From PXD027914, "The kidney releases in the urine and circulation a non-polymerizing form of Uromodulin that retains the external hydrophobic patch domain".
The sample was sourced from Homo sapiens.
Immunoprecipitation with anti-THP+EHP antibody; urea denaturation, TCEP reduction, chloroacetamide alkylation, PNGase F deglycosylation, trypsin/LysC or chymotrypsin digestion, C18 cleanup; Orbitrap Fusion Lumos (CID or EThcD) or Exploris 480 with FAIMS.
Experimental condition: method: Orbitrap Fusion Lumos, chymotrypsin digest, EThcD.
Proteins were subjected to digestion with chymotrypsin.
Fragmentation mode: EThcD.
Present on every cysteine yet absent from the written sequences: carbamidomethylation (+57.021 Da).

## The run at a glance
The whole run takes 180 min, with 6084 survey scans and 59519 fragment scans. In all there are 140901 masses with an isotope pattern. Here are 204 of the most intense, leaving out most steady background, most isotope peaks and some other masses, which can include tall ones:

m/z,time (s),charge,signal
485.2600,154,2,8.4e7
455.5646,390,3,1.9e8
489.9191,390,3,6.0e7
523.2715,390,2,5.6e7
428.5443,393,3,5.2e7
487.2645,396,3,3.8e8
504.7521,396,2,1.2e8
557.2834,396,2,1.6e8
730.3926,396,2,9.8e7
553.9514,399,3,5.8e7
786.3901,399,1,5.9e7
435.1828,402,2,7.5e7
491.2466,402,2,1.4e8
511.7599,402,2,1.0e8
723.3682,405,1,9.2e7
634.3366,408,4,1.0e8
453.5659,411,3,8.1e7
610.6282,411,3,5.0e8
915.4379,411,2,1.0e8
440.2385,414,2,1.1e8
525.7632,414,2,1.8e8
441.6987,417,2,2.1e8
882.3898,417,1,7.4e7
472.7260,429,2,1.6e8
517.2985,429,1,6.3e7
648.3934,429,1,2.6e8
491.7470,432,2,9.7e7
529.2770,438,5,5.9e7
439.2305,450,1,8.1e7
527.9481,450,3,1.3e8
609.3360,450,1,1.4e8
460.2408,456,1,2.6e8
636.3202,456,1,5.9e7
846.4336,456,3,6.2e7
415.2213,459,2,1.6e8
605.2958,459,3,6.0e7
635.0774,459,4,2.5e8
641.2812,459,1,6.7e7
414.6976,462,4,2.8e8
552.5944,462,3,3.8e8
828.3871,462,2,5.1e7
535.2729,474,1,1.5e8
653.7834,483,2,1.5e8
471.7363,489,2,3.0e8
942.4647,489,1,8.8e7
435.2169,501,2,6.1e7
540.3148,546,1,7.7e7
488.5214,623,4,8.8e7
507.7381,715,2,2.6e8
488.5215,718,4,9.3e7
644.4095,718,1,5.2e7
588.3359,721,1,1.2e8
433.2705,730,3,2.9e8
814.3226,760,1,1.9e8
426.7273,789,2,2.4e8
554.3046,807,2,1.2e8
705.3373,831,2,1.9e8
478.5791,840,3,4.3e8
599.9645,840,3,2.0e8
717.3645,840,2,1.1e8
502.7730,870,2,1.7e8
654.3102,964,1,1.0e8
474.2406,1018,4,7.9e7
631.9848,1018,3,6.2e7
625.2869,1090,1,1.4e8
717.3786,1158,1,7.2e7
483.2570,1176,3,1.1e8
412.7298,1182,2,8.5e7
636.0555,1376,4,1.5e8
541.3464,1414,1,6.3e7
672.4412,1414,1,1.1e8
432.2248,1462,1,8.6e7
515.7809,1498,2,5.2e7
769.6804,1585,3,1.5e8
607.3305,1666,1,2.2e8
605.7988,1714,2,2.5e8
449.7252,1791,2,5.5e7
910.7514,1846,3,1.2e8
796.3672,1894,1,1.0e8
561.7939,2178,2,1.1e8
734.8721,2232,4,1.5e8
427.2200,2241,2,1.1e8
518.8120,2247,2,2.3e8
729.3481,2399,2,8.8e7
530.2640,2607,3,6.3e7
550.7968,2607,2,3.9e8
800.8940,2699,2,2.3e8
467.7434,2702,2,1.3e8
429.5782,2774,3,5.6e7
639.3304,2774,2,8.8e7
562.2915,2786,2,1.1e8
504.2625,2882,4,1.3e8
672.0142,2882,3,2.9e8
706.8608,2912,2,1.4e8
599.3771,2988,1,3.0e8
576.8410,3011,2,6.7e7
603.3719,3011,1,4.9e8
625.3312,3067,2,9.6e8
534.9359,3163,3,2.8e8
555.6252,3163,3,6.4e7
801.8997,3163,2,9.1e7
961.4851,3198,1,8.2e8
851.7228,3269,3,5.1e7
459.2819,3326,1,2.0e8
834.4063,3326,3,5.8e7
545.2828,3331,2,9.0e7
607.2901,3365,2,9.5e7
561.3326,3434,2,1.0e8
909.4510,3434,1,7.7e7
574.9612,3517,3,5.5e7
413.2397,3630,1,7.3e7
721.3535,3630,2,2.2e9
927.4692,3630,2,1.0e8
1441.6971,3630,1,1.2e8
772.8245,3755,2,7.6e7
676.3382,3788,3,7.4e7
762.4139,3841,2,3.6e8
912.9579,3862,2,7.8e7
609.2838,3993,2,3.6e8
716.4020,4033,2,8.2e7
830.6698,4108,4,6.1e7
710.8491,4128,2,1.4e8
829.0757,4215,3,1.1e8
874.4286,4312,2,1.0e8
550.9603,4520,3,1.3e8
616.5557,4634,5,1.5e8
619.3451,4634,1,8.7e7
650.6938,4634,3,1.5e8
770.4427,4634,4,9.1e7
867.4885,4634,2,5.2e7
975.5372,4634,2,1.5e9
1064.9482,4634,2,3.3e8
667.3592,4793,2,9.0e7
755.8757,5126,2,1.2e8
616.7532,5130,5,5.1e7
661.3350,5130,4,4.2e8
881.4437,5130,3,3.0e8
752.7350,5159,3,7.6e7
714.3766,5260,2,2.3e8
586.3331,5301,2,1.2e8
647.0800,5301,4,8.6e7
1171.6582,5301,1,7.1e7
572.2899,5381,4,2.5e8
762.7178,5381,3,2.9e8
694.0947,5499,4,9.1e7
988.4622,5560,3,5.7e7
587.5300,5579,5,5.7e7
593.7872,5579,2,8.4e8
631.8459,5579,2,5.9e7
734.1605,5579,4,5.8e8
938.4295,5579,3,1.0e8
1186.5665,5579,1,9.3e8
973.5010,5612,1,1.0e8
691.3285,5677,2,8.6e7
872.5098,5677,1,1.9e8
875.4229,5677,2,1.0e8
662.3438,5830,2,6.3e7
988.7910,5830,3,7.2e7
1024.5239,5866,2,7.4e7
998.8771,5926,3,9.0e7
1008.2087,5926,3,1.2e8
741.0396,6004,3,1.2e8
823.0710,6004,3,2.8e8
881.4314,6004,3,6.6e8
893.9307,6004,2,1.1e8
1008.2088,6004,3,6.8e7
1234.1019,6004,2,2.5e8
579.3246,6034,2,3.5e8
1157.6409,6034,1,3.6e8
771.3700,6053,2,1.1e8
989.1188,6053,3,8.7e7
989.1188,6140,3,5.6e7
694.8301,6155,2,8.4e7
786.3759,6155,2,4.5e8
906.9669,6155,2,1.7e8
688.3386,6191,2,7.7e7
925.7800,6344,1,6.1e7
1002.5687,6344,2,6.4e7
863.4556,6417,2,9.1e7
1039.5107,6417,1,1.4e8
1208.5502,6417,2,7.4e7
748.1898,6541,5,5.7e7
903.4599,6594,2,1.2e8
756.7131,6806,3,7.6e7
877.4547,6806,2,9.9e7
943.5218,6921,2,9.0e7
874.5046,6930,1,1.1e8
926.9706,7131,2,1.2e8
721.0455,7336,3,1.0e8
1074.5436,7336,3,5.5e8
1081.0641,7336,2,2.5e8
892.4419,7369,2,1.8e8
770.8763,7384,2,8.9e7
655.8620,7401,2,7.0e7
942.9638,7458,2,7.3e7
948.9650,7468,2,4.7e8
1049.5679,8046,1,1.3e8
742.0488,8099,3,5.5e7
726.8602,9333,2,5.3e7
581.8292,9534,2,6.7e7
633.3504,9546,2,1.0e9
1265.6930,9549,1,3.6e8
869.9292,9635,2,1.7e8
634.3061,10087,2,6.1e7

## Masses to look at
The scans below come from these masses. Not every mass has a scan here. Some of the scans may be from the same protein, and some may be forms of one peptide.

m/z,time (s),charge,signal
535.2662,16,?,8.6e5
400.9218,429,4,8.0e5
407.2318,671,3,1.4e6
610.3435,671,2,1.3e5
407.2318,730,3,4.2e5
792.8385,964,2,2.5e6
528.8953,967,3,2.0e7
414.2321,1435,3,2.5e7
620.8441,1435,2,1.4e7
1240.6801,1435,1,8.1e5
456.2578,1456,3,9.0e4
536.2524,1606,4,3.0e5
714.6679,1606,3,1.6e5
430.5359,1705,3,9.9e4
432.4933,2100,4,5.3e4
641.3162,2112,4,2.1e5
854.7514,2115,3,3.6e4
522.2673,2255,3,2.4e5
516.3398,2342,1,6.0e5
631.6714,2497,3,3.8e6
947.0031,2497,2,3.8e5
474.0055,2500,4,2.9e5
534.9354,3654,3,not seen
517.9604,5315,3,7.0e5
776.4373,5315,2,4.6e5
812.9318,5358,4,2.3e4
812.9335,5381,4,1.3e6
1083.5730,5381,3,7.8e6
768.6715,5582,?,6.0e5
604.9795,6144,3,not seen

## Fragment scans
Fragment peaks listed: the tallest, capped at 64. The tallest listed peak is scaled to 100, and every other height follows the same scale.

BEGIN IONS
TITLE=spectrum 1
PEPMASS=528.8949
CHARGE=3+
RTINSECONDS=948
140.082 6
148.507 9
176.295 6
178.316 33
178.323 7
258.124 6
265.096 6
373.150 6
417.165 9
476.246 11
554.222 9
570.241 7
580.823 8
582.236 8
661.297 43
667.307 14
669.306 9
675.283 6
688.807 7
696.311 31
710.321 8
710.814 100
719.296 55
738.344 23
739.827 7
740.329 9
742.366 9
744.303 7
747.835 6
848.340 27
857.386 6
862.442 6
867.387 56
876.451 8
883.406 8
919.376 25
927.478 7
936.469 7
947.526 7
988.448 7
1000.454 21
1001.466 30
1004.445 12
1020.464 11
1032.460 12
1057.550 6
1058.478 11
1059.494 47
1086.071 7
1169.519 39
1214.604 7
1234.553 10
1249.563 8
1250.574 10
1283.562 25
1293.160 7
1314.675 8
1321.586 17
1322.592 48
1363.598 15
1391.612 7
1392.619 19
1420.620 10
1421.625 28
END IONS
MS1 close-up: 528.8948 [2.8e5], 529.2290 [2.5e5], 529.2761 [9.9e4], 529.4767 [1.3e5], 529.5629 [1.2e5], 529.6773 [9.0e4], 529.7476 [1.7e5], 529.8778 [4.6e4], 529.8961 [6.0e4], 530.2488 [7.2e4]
Assignments:
265.096  c2+
417.165  z3+
554.222  z4+
570.241  y4+
582.236  c5+
661.297  z11++
667.307  z5+
669.306  y11++
710.814  c12++
719.296  c6+
738.344  z6+
848.340  c7+
867.387  z7+
883.406  y7+
919.376  c8+
1004.445  z8+
1020.464  y8+
1032.460  c9+
1169.519  c10+
1234.553  z10+
1250.574  y10+
1283.562  c11+
1321.586  z11+
1322.592  z11+H+
1420.620  c12+
Peptide call: SCSVMHEALHNHY
Confidence: 0.99
Protein: Immunoglobulin gamma-1 heavy chain (P0DOX5) (or a close relative)

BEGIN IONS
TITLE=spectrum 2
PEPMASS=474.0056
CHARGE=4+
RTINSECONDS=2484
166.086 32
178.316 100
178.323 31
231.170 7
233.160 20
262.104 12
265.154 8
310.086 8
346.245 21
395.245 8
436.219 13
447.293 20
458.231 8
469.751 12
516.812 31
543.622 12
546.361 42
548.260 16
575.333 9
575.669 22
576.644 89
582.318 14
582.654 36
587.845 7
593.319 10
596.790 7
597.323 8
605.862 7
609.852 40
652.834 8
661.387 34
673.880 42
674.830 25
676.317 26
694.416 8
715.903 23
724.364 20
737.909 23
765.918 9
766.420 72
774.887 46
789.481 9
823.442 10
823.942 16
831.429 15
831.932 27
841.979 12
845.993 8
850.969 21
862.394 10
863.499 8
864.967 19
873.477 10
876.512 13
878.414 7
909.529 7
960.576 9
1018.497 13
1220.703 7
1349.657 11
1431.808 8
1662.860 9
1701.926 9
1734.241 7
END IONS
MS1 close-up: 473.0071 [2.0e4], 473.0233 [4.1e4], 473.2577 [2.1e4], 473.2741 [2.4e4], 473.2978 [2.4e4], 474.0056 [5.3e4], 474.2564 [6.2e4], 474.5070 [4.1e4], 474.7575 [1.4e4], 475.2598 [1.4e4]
Assignments:
166.086  y1+
233.160  c2+
265.154  y2+
346.245  c3+
395.245  c7++
436.219  y4+
447.293  c4+
469.751  prec-NH3++++
516.812  c9++
543.622  b14+++
546.361  c5+
548.260  z5+
576.644  b15+++
582.318  c15+++
597.323  z15+++
609.852  c10++
661.387  c6+
673.880  c11++
674.830  z11++
676.317  z6+
724.364  z12++
737.909  c12++
766.420  c13++
774.887  z13++
789.481  c7+
823.442  c14++
823.942  c14++ iso1
831.429  z14++
831.932  z14++ iso1
862.394  z7+
876.512  c8+
878.414  y7+
1018.497  z8+
1349.657  z11+H+
1662.860  z14+H+
Peptide call: SKLTVDKSRWQQGNVF
Confidence: 0.99
Protein: Immunoglobulin gamma-1 heavy chain (P0DOX5) (or a close relative)

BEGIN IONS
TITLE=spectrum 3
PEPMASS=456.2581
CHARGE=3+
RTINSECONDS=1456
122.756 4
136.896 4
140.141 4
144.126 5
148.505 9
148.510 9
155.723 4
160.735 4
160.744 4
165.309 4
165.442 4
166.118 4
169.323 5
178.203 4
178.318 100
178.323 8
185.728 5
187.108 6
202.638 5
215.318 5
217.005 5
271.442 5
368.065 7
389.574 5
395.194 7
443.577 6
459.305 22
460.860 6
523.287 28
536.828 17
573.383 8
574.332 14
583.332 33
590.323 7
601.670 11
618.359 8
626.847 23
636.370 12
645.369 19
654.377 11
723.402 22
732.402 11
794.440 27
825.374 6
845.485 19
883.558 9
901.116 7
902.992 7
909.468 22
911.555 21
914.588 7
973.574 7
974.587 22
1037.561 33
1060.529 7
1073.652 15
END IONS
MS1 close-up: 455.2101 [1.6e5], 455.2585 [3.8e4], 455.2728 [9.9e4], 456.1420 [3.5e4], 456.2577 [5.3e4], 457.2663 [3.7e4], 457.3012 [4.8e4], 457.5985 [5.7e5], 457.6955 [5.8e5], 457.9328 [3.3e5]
Assignments:
395.194  c3+
459.305  z4+
523.287  c4+
536.828  z10++
574.332  z5+
583.332  c10++
618.359  z11++
626.847  c11++
636.370  c5+
645.369  z6+
723.402  c6+
732.402  z7+
794.440  c7+
845.485  z8+
909.468  c8+
973.574  z9+
974.587  z9+H+
1037.561  c9+
1073.652  z10+H+
Peptide call: DYVKISADKKSL
Confidence: 0.99
Protein: Complement C1r subcomponent (C1R, P00736)

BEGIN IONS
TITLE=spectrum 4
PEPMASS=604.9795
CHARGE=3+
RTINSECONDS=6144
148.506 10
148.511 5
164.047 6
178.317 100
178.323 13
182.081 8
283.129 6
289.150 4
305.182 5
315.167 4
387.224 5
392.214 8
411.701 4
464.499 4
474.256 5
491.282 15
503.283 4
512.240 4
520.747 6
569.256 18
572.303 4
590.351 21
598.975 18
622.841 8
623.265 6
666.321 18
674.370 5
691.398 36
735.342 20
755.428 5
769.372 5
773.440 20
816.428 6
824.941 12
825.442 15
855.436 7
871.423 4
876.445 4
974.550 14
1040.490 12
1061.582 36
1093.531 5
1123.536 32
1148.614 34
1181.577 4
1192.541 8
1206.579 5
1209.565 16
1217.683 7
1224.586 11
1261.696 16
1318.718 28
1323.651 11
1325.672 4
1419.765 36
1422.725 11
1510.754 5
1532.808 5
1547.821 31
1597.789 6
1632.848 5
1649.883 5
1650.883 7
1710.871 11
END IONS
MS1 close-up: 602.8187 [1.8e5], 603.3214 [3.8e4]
Assignments:
182.081  y1+
283.129  y2+
305.182  c3+
387.224  int LSSV
392.214  c4+
474.256  b5+
491.282  c5+
512.240  y4+
569.256  y5+
590.351  c6+
598.975  prec-H2O+++
666.321  z6+
674.370  b7+
691.398  c7+
755.428  b8-H2O+
769.372  y7+
773.440  b8+
974.550  c10+
1040.490  y10+
1061.582  c11+
1123.536  z11+
1148.614  c12+
1224.586  z12+
1261.696  c13+
1318.718  c14+
1323.651  z13+
1419.765  c15+
1422.725  z14+
1510.754  z15+H+
1547.821  c16+
1597.789  z16+H+
1710.871  z17+H+
Peptide call: SLSSVVTVPSSSLGTQTY
Confidence: 0.99
Protein: Immunoglobulin gamma-1 heavy chain (P0DOX5) (or a close relative)

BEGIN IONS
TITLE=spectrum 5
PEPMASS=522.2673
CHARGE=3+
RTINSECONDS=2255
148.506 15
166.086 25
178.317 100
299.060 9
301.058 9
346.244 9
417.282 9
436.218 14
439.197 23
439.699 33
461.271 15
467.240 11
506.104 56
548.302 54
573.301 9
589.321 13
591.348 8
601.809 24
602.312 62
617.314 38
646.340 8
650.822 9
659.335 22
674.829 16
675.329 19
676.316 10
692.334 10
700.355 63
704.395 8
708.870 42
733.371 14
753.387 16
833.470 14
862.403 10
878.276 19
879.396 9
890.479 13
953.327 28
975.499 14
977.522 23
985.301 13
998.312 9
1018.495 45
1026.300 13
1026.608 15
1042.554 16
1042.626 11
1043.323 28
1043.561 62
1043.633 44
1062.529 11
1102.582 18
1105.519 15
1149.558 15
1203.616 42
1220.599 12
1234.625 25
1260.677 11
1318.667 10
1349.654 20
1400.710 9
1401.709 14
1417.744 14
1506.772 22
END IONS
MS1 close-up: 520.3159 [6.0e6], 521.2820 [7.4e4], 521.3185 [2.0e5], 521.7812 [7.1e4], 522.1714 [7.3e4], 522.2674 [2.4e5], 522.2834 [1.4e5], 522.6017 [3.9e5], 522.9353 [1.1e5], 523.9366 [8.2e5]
Compared with scan 2, this peptide measures about 328.21 Da lighter. The peaks in common include scan 2's y1+, y4+, z6+, z7+, z8+ and z11++. Shifted by that mass, divided by the ion's charge: scan 2's c7+ to 461.271 (c4+ here), c8+ to 548.302 (c5+ here), c13++ to 602.312 (c10++ here), c14++ to 659.335 (c11++ here).
Assignments:
166.086  y1+
436.218  y4+
461.271  c4+
548.302  c5+
602.312  c10++
617.314  z10++
650.822  b11++
659.335  c11++
674.829  z11++
675.329  z11++ iso1
676.316  z6+
692.334  y6+
700.355  b12++
708.870  c12++
862.403  z7+
890.479  c7+
1018.495  z8+
1105.519  z9+
1203.616  c10+
1234.625  z10+H+
1349.654  z11+H+
Peptide call: TVDKSRWQQGNVF
Confidence: 0.99
Protein: Immunoglobulin gamma-1 heavy chain (P0DOX5) (or a close relative)

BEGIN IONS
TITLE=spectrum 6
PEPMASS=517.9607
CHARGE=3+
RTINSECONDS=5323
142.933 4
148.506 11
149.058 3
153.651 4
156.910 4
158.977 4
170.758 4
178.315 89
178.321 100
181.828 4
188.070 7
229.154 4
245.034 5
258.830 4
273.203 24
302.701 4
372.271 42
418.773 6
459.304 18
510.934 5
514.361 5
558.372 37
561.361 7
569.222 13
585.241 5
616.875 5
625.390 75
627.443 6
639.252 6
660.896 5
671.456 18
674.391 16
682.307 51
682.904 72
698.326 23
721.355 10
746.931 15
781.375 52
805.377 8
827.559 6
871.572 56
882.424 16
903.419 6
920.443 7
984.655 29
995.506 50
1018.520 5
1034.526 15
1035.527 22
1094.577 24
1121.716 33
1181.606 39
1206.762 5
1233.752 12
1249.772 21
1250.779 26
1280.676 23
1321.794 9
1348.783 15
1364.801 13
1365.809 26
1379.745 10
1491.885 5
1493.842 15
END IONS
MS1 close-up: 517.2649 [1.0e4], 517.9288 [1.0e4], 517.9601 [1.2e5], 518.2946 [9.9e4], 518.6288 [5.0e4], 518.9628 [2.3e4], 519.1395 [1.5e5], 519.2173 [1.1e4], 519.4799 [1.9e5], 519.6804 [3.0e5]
Assignments:
273.203  c2+
372.271  c3+
418.773  b8-H2O++
459.304  c4+
558.372  c5+
561.361  c10++
569.222  z4+
585.241  y4+
616.875  b11++
625.390  c11++
671.456  c6+
674.391  b12++
682.307  z5+
682.904  c12++
698.326  y5+
781.375  z6+
871.572  c8+
882.424  z7+
984.655  c9+
995.506  z8+
1094.577  z9+
1121.716  c10+
1181.606  z10+
1249.772  c11+
1250.779  c11+ iso1
1280.676  z11+
1364.801  c12+
1379.745  z12+
Peptide call: RVVSVLTVLHQDW
Confidence: 0.99
Protein: Immunoglobulin gamma-1 heavy chain (P0DOX5) (or a close relative)

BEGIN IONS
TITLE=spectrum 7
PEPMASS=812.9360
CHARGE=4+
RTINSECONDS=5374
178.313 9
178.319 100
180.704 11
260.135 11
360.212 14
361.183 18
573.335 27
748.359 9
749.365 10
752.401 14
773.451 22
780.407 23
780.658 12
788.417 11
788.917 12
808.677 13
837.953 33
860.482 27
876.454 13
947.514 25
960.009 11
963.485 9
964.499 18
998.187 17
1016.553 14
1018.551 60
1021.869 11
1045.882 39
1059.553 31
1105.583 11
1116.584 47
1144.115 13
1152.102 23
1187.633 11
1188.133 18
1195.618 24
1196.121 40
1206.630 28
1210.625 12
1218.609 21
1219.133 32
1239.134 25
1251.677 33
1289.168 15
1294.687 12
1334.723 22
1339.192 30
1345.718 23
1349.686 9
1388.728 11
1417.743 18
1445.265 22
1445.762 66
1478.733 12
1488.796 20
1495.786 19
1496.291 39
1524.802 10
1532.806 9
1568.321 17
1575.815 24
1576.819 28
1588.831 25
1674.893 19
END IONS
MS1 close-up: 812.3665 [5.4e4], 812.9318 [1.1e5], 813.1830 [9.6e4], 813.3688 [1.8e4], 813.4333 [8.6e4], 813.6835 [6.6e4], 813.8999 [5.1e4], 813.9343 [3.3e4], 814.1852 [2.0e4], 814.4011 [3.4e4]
Assignments:
260.135  c3+
360.212  z4+H+
361.183  c4+
573.335  c6+
748.359  z9+
749.365  z9+H+
752.401  y32++++
773.451  c8+
788.417  c17++
788.917  c17++ iso1
808.677  prec-NH3++++
837.953  c18++
860.482  c9+
876.454  z10+
947.514  c10+
960.009  c20++
963.485  z11+
964.499  c31+++
998.187  c32+++
1016.553  c21++
1018.551  c11+
1021.869  y33+++
1105.583  c12+
1116.584  z24++
1144.115  c24++
1152.102  z25++
1187.633  c25++
1188.133  c25++ iso1
1195.618  z26++
1196.121  z26++ iso1
1206.630  c13+
1218.609  z14+
1239.134  z27++
1251.677  c26++
1334.723  c14+
1339.192  z29++
1345.718  c28++
1388.728  z30++
1417.743  c30++
1445.265  z31++
1445.762  z31++ iso1
1488.796  c16+
1495.786  z32++
1496.291  z32++ iso1
1576.819  z17+H+
1674.893  c18+
Peptide call: GQGTLVTVSSASTKGPSVFPLAPSSKSTSGGTAAL
Confidence: 0.90
Protein: Immunoglobulin gamma-1 heavy chain (P0DOX5)

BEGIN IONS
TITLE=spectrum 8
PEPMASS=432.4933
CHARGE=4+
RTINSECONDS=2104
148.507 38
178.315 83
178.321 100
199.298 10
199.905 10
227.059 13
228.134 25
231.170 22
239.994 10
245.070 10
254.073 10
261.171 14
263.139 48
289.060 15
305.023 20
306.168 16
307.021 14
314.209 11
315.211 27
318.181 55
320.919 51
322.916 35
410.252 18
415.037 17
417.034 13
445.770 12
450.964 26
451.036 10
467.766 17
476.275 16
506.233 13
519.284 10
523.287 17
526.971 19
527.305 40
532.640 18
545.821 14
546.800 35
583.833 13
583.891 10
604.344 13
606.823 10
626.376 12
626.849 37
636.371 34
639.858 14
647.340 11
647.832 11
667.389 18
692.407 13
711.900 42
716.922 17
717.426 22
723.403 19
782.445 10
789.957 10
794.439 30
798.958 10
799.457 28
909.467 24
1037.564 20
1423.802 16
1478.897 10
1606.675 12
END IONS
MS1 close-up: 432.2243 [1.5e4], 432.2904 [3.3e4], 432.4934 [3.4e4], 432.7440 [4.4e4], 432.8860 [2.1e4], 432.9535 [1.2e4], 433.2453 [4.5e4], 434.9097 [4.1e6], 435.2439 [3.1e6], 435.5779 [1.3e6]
Compared with scan 3, the neutral mass is about 360.19 Da heavier. Shared peaks include scan 3's c4+, c5+, c6+, c7+, c8+, c9+ and c11++. Moved by the same mass, divided by the ion's charge: that scan's z10++ to 716.922 (z13++ here).
Assignments:
306.168  z2+
410.252  z7++
467.766  z8++
476.275  z4+
519.284  c9++
523.287  c4+
526.971  c14+++
532.640  z14+++
546.800  z10++
626.849  c11++
636.371  c5+
667.389  z12++
692.407  z6+H+
711.900  c13++
716.922  z13++
717.426  z13++ iso1
723.403  c6+
789.957  c14++
794.439  c7+
909.467  c8+
1037.564  c9+
Peptide call: DYVKISADKKSLGRF
Confidence: 0.99
Protein: Complement C1r subcomponent (C1R, P00736)

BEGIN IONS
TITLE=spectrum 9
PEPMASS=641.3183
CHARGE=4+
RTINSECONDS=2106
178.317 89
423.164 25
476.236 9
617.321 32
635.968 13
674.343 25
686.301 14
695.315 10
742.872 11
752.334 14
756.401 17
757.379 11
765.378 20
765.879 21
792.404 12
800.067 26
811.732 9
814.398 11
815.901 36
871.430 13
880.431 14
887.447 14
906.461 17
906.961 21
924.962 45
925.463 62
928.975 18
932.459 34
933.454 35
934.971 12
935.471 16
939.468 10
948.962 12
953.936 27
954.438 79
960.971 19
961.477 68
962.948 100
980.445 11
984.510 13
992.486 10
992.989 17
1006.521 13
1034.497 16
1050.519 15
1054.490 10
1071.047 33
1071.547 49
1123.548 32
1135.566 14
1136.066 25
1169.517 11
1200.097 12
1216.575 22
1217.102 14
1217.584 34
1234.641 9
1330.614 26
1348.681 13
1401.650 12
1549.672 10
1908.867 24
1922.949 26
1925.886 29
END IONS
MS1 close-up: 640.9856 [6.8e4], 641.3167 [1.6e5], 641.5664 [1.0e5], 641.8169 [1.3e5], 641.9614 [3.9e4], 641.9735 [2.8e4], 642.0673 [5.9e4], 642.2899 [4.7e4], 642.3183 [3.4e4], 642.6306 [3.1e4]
Assignments:
423.164  z3+
617.321  z10++
674.343  z11++
695.315  c5+
742.872  z12++
752.334  c6+
757.379  c19+++
765.378  c13++
765.879  c13++ iso1
792.404  z13++
800.067  c20+++
815.901  c14++
871.430  b15++
906.461  z15++
906.961  z15++ iso1
933.454  z7+
934.971  z16++
935.471  z16++ iso1
980.445  c8+
992.486  z17++
992.989  z17++ iso1
1006.521  c17++
1034.497  z8+
1050.519  y8+
1071.047  c18++
1071.547  c18++ iso1
1123.548  z19++
1135.566  c19++
1136.066  c19++ iso1
1216.575  c10+
1234.641  z10+H+
1330.614  c11+
1348.681  z11+H+
1401.650  c12+
Peptide call: NWYVDGVEVHNAKTKPREEQY
Confidence: 0.99
Protein: Immunoglobulin gamma-1 heavy chain (P0DOX5) (or a close relative)

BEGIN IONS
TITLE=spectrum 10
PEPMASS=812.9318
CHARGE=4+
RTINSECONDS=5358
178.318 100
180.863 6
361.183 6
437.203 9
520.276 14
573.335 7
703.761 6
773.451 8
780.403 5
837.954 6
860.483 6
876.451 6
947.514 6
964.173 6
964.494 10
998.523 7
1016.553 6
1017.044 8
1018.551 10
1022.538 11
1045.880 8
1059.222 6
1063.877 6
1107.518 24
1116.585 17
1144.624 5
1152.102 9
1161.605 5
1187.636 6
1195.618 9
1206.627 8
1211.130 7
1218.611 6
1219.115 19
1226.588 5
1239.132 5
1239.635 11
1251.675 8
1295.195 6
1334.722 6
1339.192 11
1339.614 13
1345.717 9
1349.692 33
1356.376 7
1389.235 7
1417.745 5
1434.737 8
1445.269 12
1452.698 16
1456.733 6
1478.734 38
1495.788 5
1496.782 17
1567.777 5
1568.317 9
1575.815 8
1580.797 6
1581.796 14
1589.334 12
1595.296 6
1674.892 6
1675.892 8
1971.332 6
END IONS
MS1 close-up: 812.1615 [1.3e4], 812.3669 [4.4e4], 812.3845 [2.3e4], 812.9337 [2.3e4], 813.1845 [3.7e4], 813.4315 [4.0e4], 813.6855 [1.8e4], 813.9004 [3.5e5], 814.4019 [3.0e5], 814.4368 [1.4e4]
Same precursor as scan 7 and at about the same time. The peaks in common include scan 7's z14+, z24++, z25++, z26++, z27++, z29++, z31++ and z32++.
Assignments:
361.183  c4+
573.335  c6+
773.451  c8+
837.954  c18++
860.483  c9+
876.451  z10+
947.514  c10+
964.494  z11+H+
1016.553  c21++
1018.551  c11+
1022.538  z22++
1059.222  z34+++
1116.585  z24++
1152.102  z25++
1187.636  c25++
1195.618  z26++
1206.627  c13+
1218.611  z14+
1239.132  z27++
1239.635  z27++ iso1
1251.675  c26++
1295.195  c27++
1334.722  c14+
1339.192  z29++
1345.717  c28++
1389.235  c29++
1417.745  c30++
1445.269  z31++
1495.788  z32++
1496.782  c32++
1575.815  c17+
1674.892  c18+
1675.892  z18+H+
Peptide call: GQGTLVTVSSASTKGPSVFPLAPSSKSTSGGTAAL
Confidence: 0.99
Protein: Immunoglobulin gamma-1 heavy chain (P0DOX5)

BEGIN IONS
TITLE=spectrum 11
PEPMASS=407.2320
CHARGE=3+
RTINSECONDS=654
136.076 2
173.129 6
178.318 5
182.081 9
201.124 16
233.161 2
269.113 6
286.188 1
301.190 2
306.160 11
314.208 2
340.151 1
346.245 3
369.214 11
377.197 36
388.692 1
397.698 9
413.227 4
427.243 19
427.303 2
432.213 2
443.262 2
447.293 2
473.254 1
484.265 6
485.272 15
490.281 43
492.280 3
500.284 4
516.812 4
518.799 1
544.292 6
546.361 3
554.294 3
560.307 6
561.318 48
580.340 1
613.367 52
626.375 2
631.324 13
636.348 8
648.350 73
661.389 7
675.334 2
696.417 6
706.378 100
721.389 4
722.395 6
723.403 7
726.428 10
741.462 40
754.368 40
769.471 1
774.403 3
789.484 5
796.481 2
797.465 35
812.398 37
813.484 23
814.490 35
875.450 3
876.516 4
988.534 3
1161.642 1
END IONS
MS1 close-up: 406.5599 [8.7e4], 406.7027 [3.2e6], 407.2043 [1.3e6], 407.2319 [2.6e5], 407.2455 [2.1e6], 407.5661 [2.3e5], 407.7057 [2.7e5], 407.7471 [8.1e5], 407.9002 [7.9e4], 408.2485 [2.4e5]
Compared with scan 2, the neutral mass is about 673.32 Da lighter. Shared peaks include that scan's c2+, c3+, c4+, c5+, c6+, c7+, c8+ and c9++.
Assignments:
233.161  c2+
346.245  c3+
432.213  z3+
447.293  c4+
516.812  c9++
546.361  c5+
560.307  z4+
561.318  z4+H+
661.389  c6+
675.334  z5+
774.403  z6+
789.484  c7+
875.450  z7+
876.516  c8+
988.534  z8+
Peptide call: SKLTVDKSRW
Confidence: 0.90
Protein: Immunoglobulin gamma-1 heavy chain (P0DOX5) (or a close relative)

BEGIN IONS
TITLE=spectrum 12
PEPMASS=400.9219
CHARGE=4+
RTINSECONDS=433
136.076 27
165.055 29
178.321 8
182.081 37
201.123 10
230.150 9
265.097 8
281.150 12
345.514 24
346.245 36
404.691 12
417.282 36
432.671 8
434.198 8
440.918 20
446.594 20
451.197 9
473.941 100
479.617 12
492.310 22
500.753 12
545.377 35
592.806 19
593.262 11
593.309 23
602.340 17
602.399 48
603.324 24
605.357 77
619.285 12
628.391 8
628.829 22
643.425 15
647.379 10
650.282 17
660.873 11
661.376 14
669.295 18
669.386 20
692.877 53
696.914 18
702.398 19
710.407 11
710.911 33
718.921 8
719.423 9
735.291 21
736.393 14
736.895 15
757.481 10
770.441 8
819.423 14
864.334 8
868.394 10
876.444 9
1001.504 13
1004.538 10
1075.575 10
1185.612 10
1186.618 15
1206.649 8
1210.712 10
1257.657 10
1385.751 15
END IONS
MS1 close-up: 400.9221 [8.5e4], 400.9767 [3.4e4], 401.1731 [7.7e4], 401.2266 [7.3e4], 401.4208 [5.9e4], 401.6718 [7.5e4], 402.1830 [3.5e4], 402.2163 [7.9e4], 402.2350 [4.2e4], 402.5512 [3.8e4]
Relative to scan 1, the neutral mass is about 16.00 Da heavier. Recurring here: scan 1's c2+. Moved by the same mass, divided by the ion's charge: scan 1's c6+ to 735.291, c7+ to 864.334, z11++ to 669.295.
Assignments:
136.076  immonium Y
182.081  y1+
265.097  c2+
432.671  c7++
434.198  z7++
451.197  c4+
593.262  c10++
650.282  c11++
669.295  z11++
735.291  c6+
864.334  c7+
868.394  z7+H+
Peptide call: SCSVM(ox)HEALHNHY
Confidence: 0.90
Protein: Immunoglobulin gamma-1 heavy chain (P0DOX5) (or a close relative)

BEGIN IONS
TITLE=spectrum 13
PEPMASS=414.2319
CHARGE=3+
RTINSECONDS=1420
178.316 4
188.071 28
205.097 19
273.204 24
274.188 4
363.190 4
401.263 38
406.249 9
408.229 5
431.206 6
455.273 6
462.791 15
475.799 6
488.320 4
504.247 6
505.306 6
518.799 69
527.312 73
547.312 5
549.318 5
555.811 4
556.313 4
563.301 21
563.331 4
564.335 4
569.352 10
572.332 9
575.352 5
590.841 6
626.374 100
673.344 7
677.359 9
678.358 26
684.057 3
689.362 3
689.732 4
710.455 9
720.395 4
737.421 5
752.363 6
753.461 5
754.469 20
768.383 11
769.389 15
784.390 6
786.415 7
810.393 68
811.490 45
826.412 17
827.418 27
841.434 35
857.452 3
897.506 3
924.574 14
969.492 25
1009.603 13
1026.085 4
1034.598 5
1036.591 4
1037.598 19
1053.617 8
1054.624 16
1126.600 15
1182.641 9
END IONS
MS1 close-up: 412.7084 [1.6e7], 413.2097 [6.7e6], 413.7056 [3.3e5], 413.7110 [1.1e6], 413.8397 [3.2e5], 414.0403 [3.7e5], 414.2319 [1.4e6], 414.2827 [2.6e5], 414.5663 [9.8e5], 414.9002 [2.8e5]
Assignments:
205.097  y1+
273.204  c2+
401.263  c3+
406.249  c8++
408.229  prec-H2O+++
431.206  z3+
455.273  b4+
462.791  c9++
504.247  y4+
518.799  b10++
527.312  c10++
563.301  z10++
569.352  c5+
626.374  c6+
673.344  z6+
689.362  y6+
753.461  c7-H+
754.469  c7+
769.389  y7-NH3+
786.415  y7+
811.490  c8+
841.434  z8+
857.452  y8+
924.574  c9+
969.492  z9+
1036.591  b10+
1053.617  c10+
1126.600  z10+H+
Peptide call: VRQAPGKGLEW
Confidence: 0.99
Protein: Immunoglobulin gamma-1 heavy chain (P0DOX5) (or a close relative)

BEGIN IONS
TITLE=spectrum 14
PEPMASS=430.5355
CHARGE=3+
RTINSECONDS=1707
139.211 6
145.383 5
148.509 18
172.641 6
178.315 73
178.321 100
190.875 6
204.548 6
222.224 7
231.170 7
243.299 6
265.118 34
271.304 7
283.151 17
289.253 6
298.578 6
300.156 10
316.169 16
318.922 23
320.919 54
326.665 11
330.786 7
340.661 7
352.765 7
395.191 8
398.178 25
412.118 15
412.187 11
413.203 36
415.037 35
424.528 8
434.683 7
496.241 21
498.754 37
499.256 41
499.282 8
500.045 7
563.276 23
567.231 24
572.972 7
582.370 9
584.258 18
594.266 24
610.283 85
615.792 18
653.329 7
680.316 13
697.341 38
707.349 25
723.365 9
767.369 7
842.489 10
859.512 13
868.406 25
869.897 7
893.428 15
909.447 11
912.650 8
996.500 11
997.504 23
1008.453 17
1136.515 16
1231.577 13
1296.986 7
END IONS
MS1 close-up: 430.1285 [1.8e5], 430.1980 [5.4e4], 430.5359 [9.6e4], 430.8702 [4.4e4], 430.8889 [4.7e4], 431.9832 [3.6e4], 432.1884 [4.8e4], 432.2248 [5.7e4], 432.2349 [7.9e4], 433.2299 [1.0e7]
Assignments:
283.151  c2+
340.661  b5++
398.178  c3+
424.528  prec-H2O+++
496.241  y4+
498.754  c8++
499.256  c8++ iso1
563.276  c9++
567.231  b4+
584.258  c4+
594.266  z5+
610.283  y5+
680.316  b5+
697.341  c5+
707.349  z6+
723.365  y6+
868.406  c7+
893.428  z7+
909.447  y7+
996.500  c8+
1008.453  z8+
1136.515  z9+
Peptide call: HQDWLNGKEY
Confidence: 0.99
Protein: Immunoglobulin gamma-1 heavy chain (P0DOX5) (or a close relative)

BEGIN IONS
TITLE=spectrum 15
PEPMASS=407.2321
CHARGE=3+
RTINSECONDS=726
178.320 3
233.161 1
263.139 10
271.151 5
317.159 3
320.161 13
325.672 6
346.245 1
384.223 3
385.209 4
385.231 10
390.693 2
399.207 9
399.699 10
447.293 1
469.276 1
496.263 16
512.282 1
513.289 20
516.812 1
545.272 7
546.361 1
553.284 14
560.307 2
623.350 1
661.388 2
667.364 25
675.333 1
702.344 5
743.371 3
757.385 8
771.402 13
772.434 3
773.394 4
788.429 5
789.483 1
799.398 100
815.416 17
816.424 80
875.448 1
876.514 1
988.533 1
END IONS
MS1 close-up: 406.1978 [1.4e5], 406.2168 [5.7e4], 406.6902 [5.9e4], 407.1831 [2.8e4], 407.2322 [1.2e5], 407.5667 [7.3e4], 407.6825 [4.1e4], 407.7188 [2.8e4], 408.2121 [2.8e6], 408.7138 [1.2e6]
Same precursor as scan 11. Recurring here: scan 11's c6+, c7+, c8+, c9++, z4+, z5+, z7+ and z8+.
Assignments:
233.161  c2+
346.245  c3+
447.293  c4+
516.812  c9++
546.361  c5+
560.307  z4+
661.388  c6+
675.333  z5+
773.394  y6-NH3+
789.483  c7+
875.448  z7+
876.514  c8+
988.533  z8+
Peptide call: SKLTVDKSRW
Confidence: 0.90
Protein: Immunoglobulin gamma-1 heavy chain (P0DOX5) (or a close relative)

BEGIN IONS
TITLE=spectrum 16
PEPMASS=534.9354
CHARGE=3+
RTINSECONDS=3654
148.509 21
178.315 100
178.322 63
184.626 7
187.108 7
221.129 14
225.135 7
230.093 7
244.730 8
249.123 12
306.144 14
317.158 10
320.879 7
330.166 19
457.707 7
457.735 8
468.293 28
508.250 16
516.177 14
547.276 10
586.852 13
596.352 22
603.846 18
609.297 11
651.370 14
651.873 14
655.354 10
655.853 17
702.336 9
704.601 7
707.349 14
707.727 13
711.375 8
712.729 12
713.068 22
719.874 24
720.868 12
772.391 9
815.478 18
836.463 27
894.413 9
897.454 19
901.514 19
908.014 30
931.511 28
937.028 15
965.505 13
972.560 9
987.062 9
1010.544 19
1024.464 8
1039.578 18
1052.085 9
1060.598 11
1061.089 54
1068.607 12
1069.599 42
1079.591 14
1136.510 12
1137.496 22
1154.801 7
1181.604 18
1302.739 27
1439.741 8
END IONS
Compared with scan 14, this peptide measures about 313.20 Da heavier. Recurring here: scan 14's z6+ and z9+. Moved by the same mass: scan 14's c2+ to 596.352 (c5+ here), c3+ to 711.375 (c6+ here), c4+ to 897.454 (c7+ here), c5+ to 1010.544 (c8+ here), c7+ to 1181.604 (c10+ here).
Assignments:
468.293  c4+
596.352  c5+
655.354  c11++
707.349  z6+
711.375  c6+
719.874  c12++
897.454  c7+
1010.544  c8+
1024.464  y8+
1136.510  z9+
1181.604  c10+
Peptide call: TVLHQDWLNGKEY
Confidence: 0.99
Protein: Immunoglobulin gamma-1 heavy chain (P0DOX5) (or a close relative)

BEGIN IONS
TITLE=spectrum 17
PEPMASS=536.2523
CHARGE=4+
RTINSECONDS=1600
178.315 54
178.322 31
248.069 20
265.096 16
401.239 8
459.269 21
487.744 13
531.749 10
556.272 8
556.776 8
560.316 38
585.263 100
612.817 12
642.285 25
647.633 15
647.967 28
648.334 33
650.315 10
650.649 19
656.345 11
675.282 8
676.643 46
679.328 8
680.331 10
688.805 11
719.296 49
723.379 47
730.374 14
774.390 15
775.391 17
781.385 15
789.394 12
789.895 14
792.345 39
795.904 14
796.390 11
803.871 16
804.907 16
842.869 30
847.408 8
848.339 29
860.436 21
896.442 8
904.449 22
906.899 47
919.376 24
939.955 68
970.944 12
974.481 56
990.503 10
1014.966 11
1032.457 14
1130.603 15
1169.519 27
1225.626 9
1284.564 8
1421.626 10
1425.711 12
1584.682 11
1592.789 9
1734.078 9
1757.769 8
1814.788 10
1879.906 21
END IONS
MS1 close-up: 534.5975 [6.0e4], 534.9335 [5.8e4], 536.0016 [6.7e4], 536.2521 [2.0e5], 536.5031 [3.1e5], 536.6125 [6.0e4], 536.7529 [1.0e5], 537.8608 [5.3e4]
Against scan 1, this peptide measures about 557.32 Da heavier. Shared peaks include scan 1's c2+, c6+, c7+, c8+, c9+ and c10+. Moved by the same mass, divided by the ion's charge: scan 1's z3+ to 974.481 (z8+ here), z11++ to 939.955 (z16++ here).
Assignments:
248.069  b2+
265.096  c2+
459.269  z4+
487.744  z8++
531.749  prec-H2O++++
556.272  z9++
556.776  z9++ iso1
560.316  z5+
585.263  c10++
612.817  z10++
642.285  c11++
647.633  c16+++
647.967  c16+++ iso1
648.334  z11++
656.345  y11++
676.643  c17+++
719.296  c6+
723.379  z6+
781.385  z13++
789.394  y13++
789.895  y13++ iso1
792.345  c13++
842.869  c14++
848.339  c7+
860.436  z7+
896.442  z15++
904.449  y15++
906.899  c15++
919.376  c8+
939.955  z16++
970.944  c16++
974.481  z8+
990.503  y8+
1032.457  c9+
1169.519  c10+
1225.626  z10+H+
1425.711  z12+H+
1879.906  z16+H+
Peptide call: SCSVMHEALHNHYTQKSL
Confidence: 0.99
Protein: Immunoglobulin gamma-1 heavy chain (P0DOX5) (or a close relative)

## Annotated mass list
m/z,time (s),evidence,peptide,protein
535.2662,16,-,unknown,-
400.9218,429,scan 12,SCSVM(ox)HEALHNHY,Immunoglobulin gamma-1 heavy chain (P0DOX5) (or a close relative)
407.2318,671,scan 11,SKLTVDKSRW,Immunoglobulin gamma-1 heavy chain (P0DOX5) (or a close relative)
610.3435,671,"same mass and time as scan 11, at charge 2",SKLTVDKSRW,Immunoglobulin gamma-1 heavy chain (P0DOX5) (or a close relative)
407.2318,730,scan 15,SKLTVDKSRW,Immunoglobulin gamma-1 heavy chain (P0DOX5) (or a close relative)
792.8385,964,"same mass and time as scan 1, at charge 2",SCSVMHEALHNHY,Immunoglobulin gamma-1 heavy chain (P0DOX5) (or a close relative)
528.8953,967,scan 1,SCSVMHEALHNHY,Immunoglobulin gamma-1 heavy chain (P0DOX5) (or a close relative)
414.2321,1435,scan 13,VRQAPGKGLEW,Immunoglobulin gamma-1 heavy chain (P0DOX5) (or a close relative)
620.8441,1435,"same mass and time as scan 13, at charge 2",VRQAPGKGLEW,Immunoglobulin gamma-1 heavy chain (P0DOX5) (or a close relative)
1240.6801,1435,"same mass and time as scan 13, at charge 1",VRQAPGKGLEW,Immunoglobulin gamma-1 heavy chain (P0DOX5) (or a close relative)
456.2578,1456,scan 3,DYVKISADKKSL,C1R
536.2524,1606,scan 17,SCSVMHEALHNHYTQKSL,Immunoglobulin gamma-1 heavy chain (P0DOX5) (or a close relative)
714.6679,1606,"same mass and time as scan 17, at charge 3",SCSVMHEALHNHYTQKSL,Immunoglobulin gamma-1 heavy chain (P0DOX5) (or a close relative)
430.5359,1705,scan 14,HQDWLNGKEY,Immunoglobulin gamma-1 heavy chain (P0DOX5) (or a close relative)
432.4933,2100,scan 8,DYVKISADKKSLGRF,C1R
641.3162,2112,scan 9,NWYVDGVEVHNAKTKPREEQY,Immunoglobulin gamma-1 heavy chain (P0DOX5) (or a close relative)
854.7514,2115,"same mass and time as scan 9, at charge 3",NWYVDGVEVHNAKTKPREEQY,Immunoglobulin gamma-1 heavy chain (P0DOX5) (or a close relative)
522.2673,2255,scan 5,TVDKSRWQQGNVF,Immunoglobulin gamma-1 heavy chain (P0DOX5) (or a close relative)
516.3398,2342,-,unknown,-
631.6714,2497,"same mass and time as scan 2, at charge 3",SKLTVDKSRWQQGNVF,Immunoglobulin gamma-1 heavy chain (P0DOX5) (or a close relative)
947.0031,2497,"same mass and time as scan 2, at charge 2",SKLTVDKSRWQQGNVF,Immunoglobulin gamma-1 heavy chain (P0DOX5) (or a close relative)
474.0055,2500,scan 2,SKLTVDKSRWQQGNVF,Immunoglobulin gamma-1 heavy chain (P0DOX5) (or a close relative)
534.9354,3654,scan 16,TVLHQDWLNGKEY,Immunoglobulin gamma-1 heavy chain (P0DOX5) (or a close relative)
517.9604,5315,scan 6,RVVSVLTVLHQDW,Immunoglobulin gamma-1 heavy chain (P0DOX5) (or a close relative)
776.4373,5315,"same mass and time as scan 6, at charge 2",RVVSVLTVLHQDW,Immunoglobulin gamma-1 heavy chain (P0DOX5) (or a close relative)
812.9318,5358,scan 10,GQGTLVTVSSASTKGPSVFPLAPSSKSTSGGTAAL,Immunoglobulin gamma-1 heavy chain (P0DOX5)
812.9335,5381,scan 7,GQGTLVTVSSASTKGPSVFPLAPSSKSTSGGTAAL,Immunoglobulin gamma-1 heavy chain (P0DOX5)
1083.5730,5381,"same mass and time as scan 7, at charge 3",GQGTLVTVSSASTKGPSVFPLAPSSKSTSGGTAAL,Immunoglobulin gamma-1 heavy chain (P0DOX5)
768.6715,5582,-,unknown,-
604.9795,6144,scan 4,SLSSVVTVPSSSLGTQTY,Immunoglobulin gamma-1 heavy chain (P0DOX5) (or a close relative)

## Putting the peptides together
- Scans 1, 2, 4, 5, 6, 7, 9, 10, 11, 12, 13, 14, 15, 16 and 17: 12 peptides of Immunoglobulin gamma-1 heavy chain (P0DOX5). These scans cover residues 37-47, 110-144, 183-200, 278-298, 303-321 and 410-443 of its 449 residues. 11 of the peptides could also come from a close relative.
- Scans 3 and 8: 2 peptides of Complement C1r subcomponent (C1R, P00736). These scans cover residues 74-88 of its 705 residues.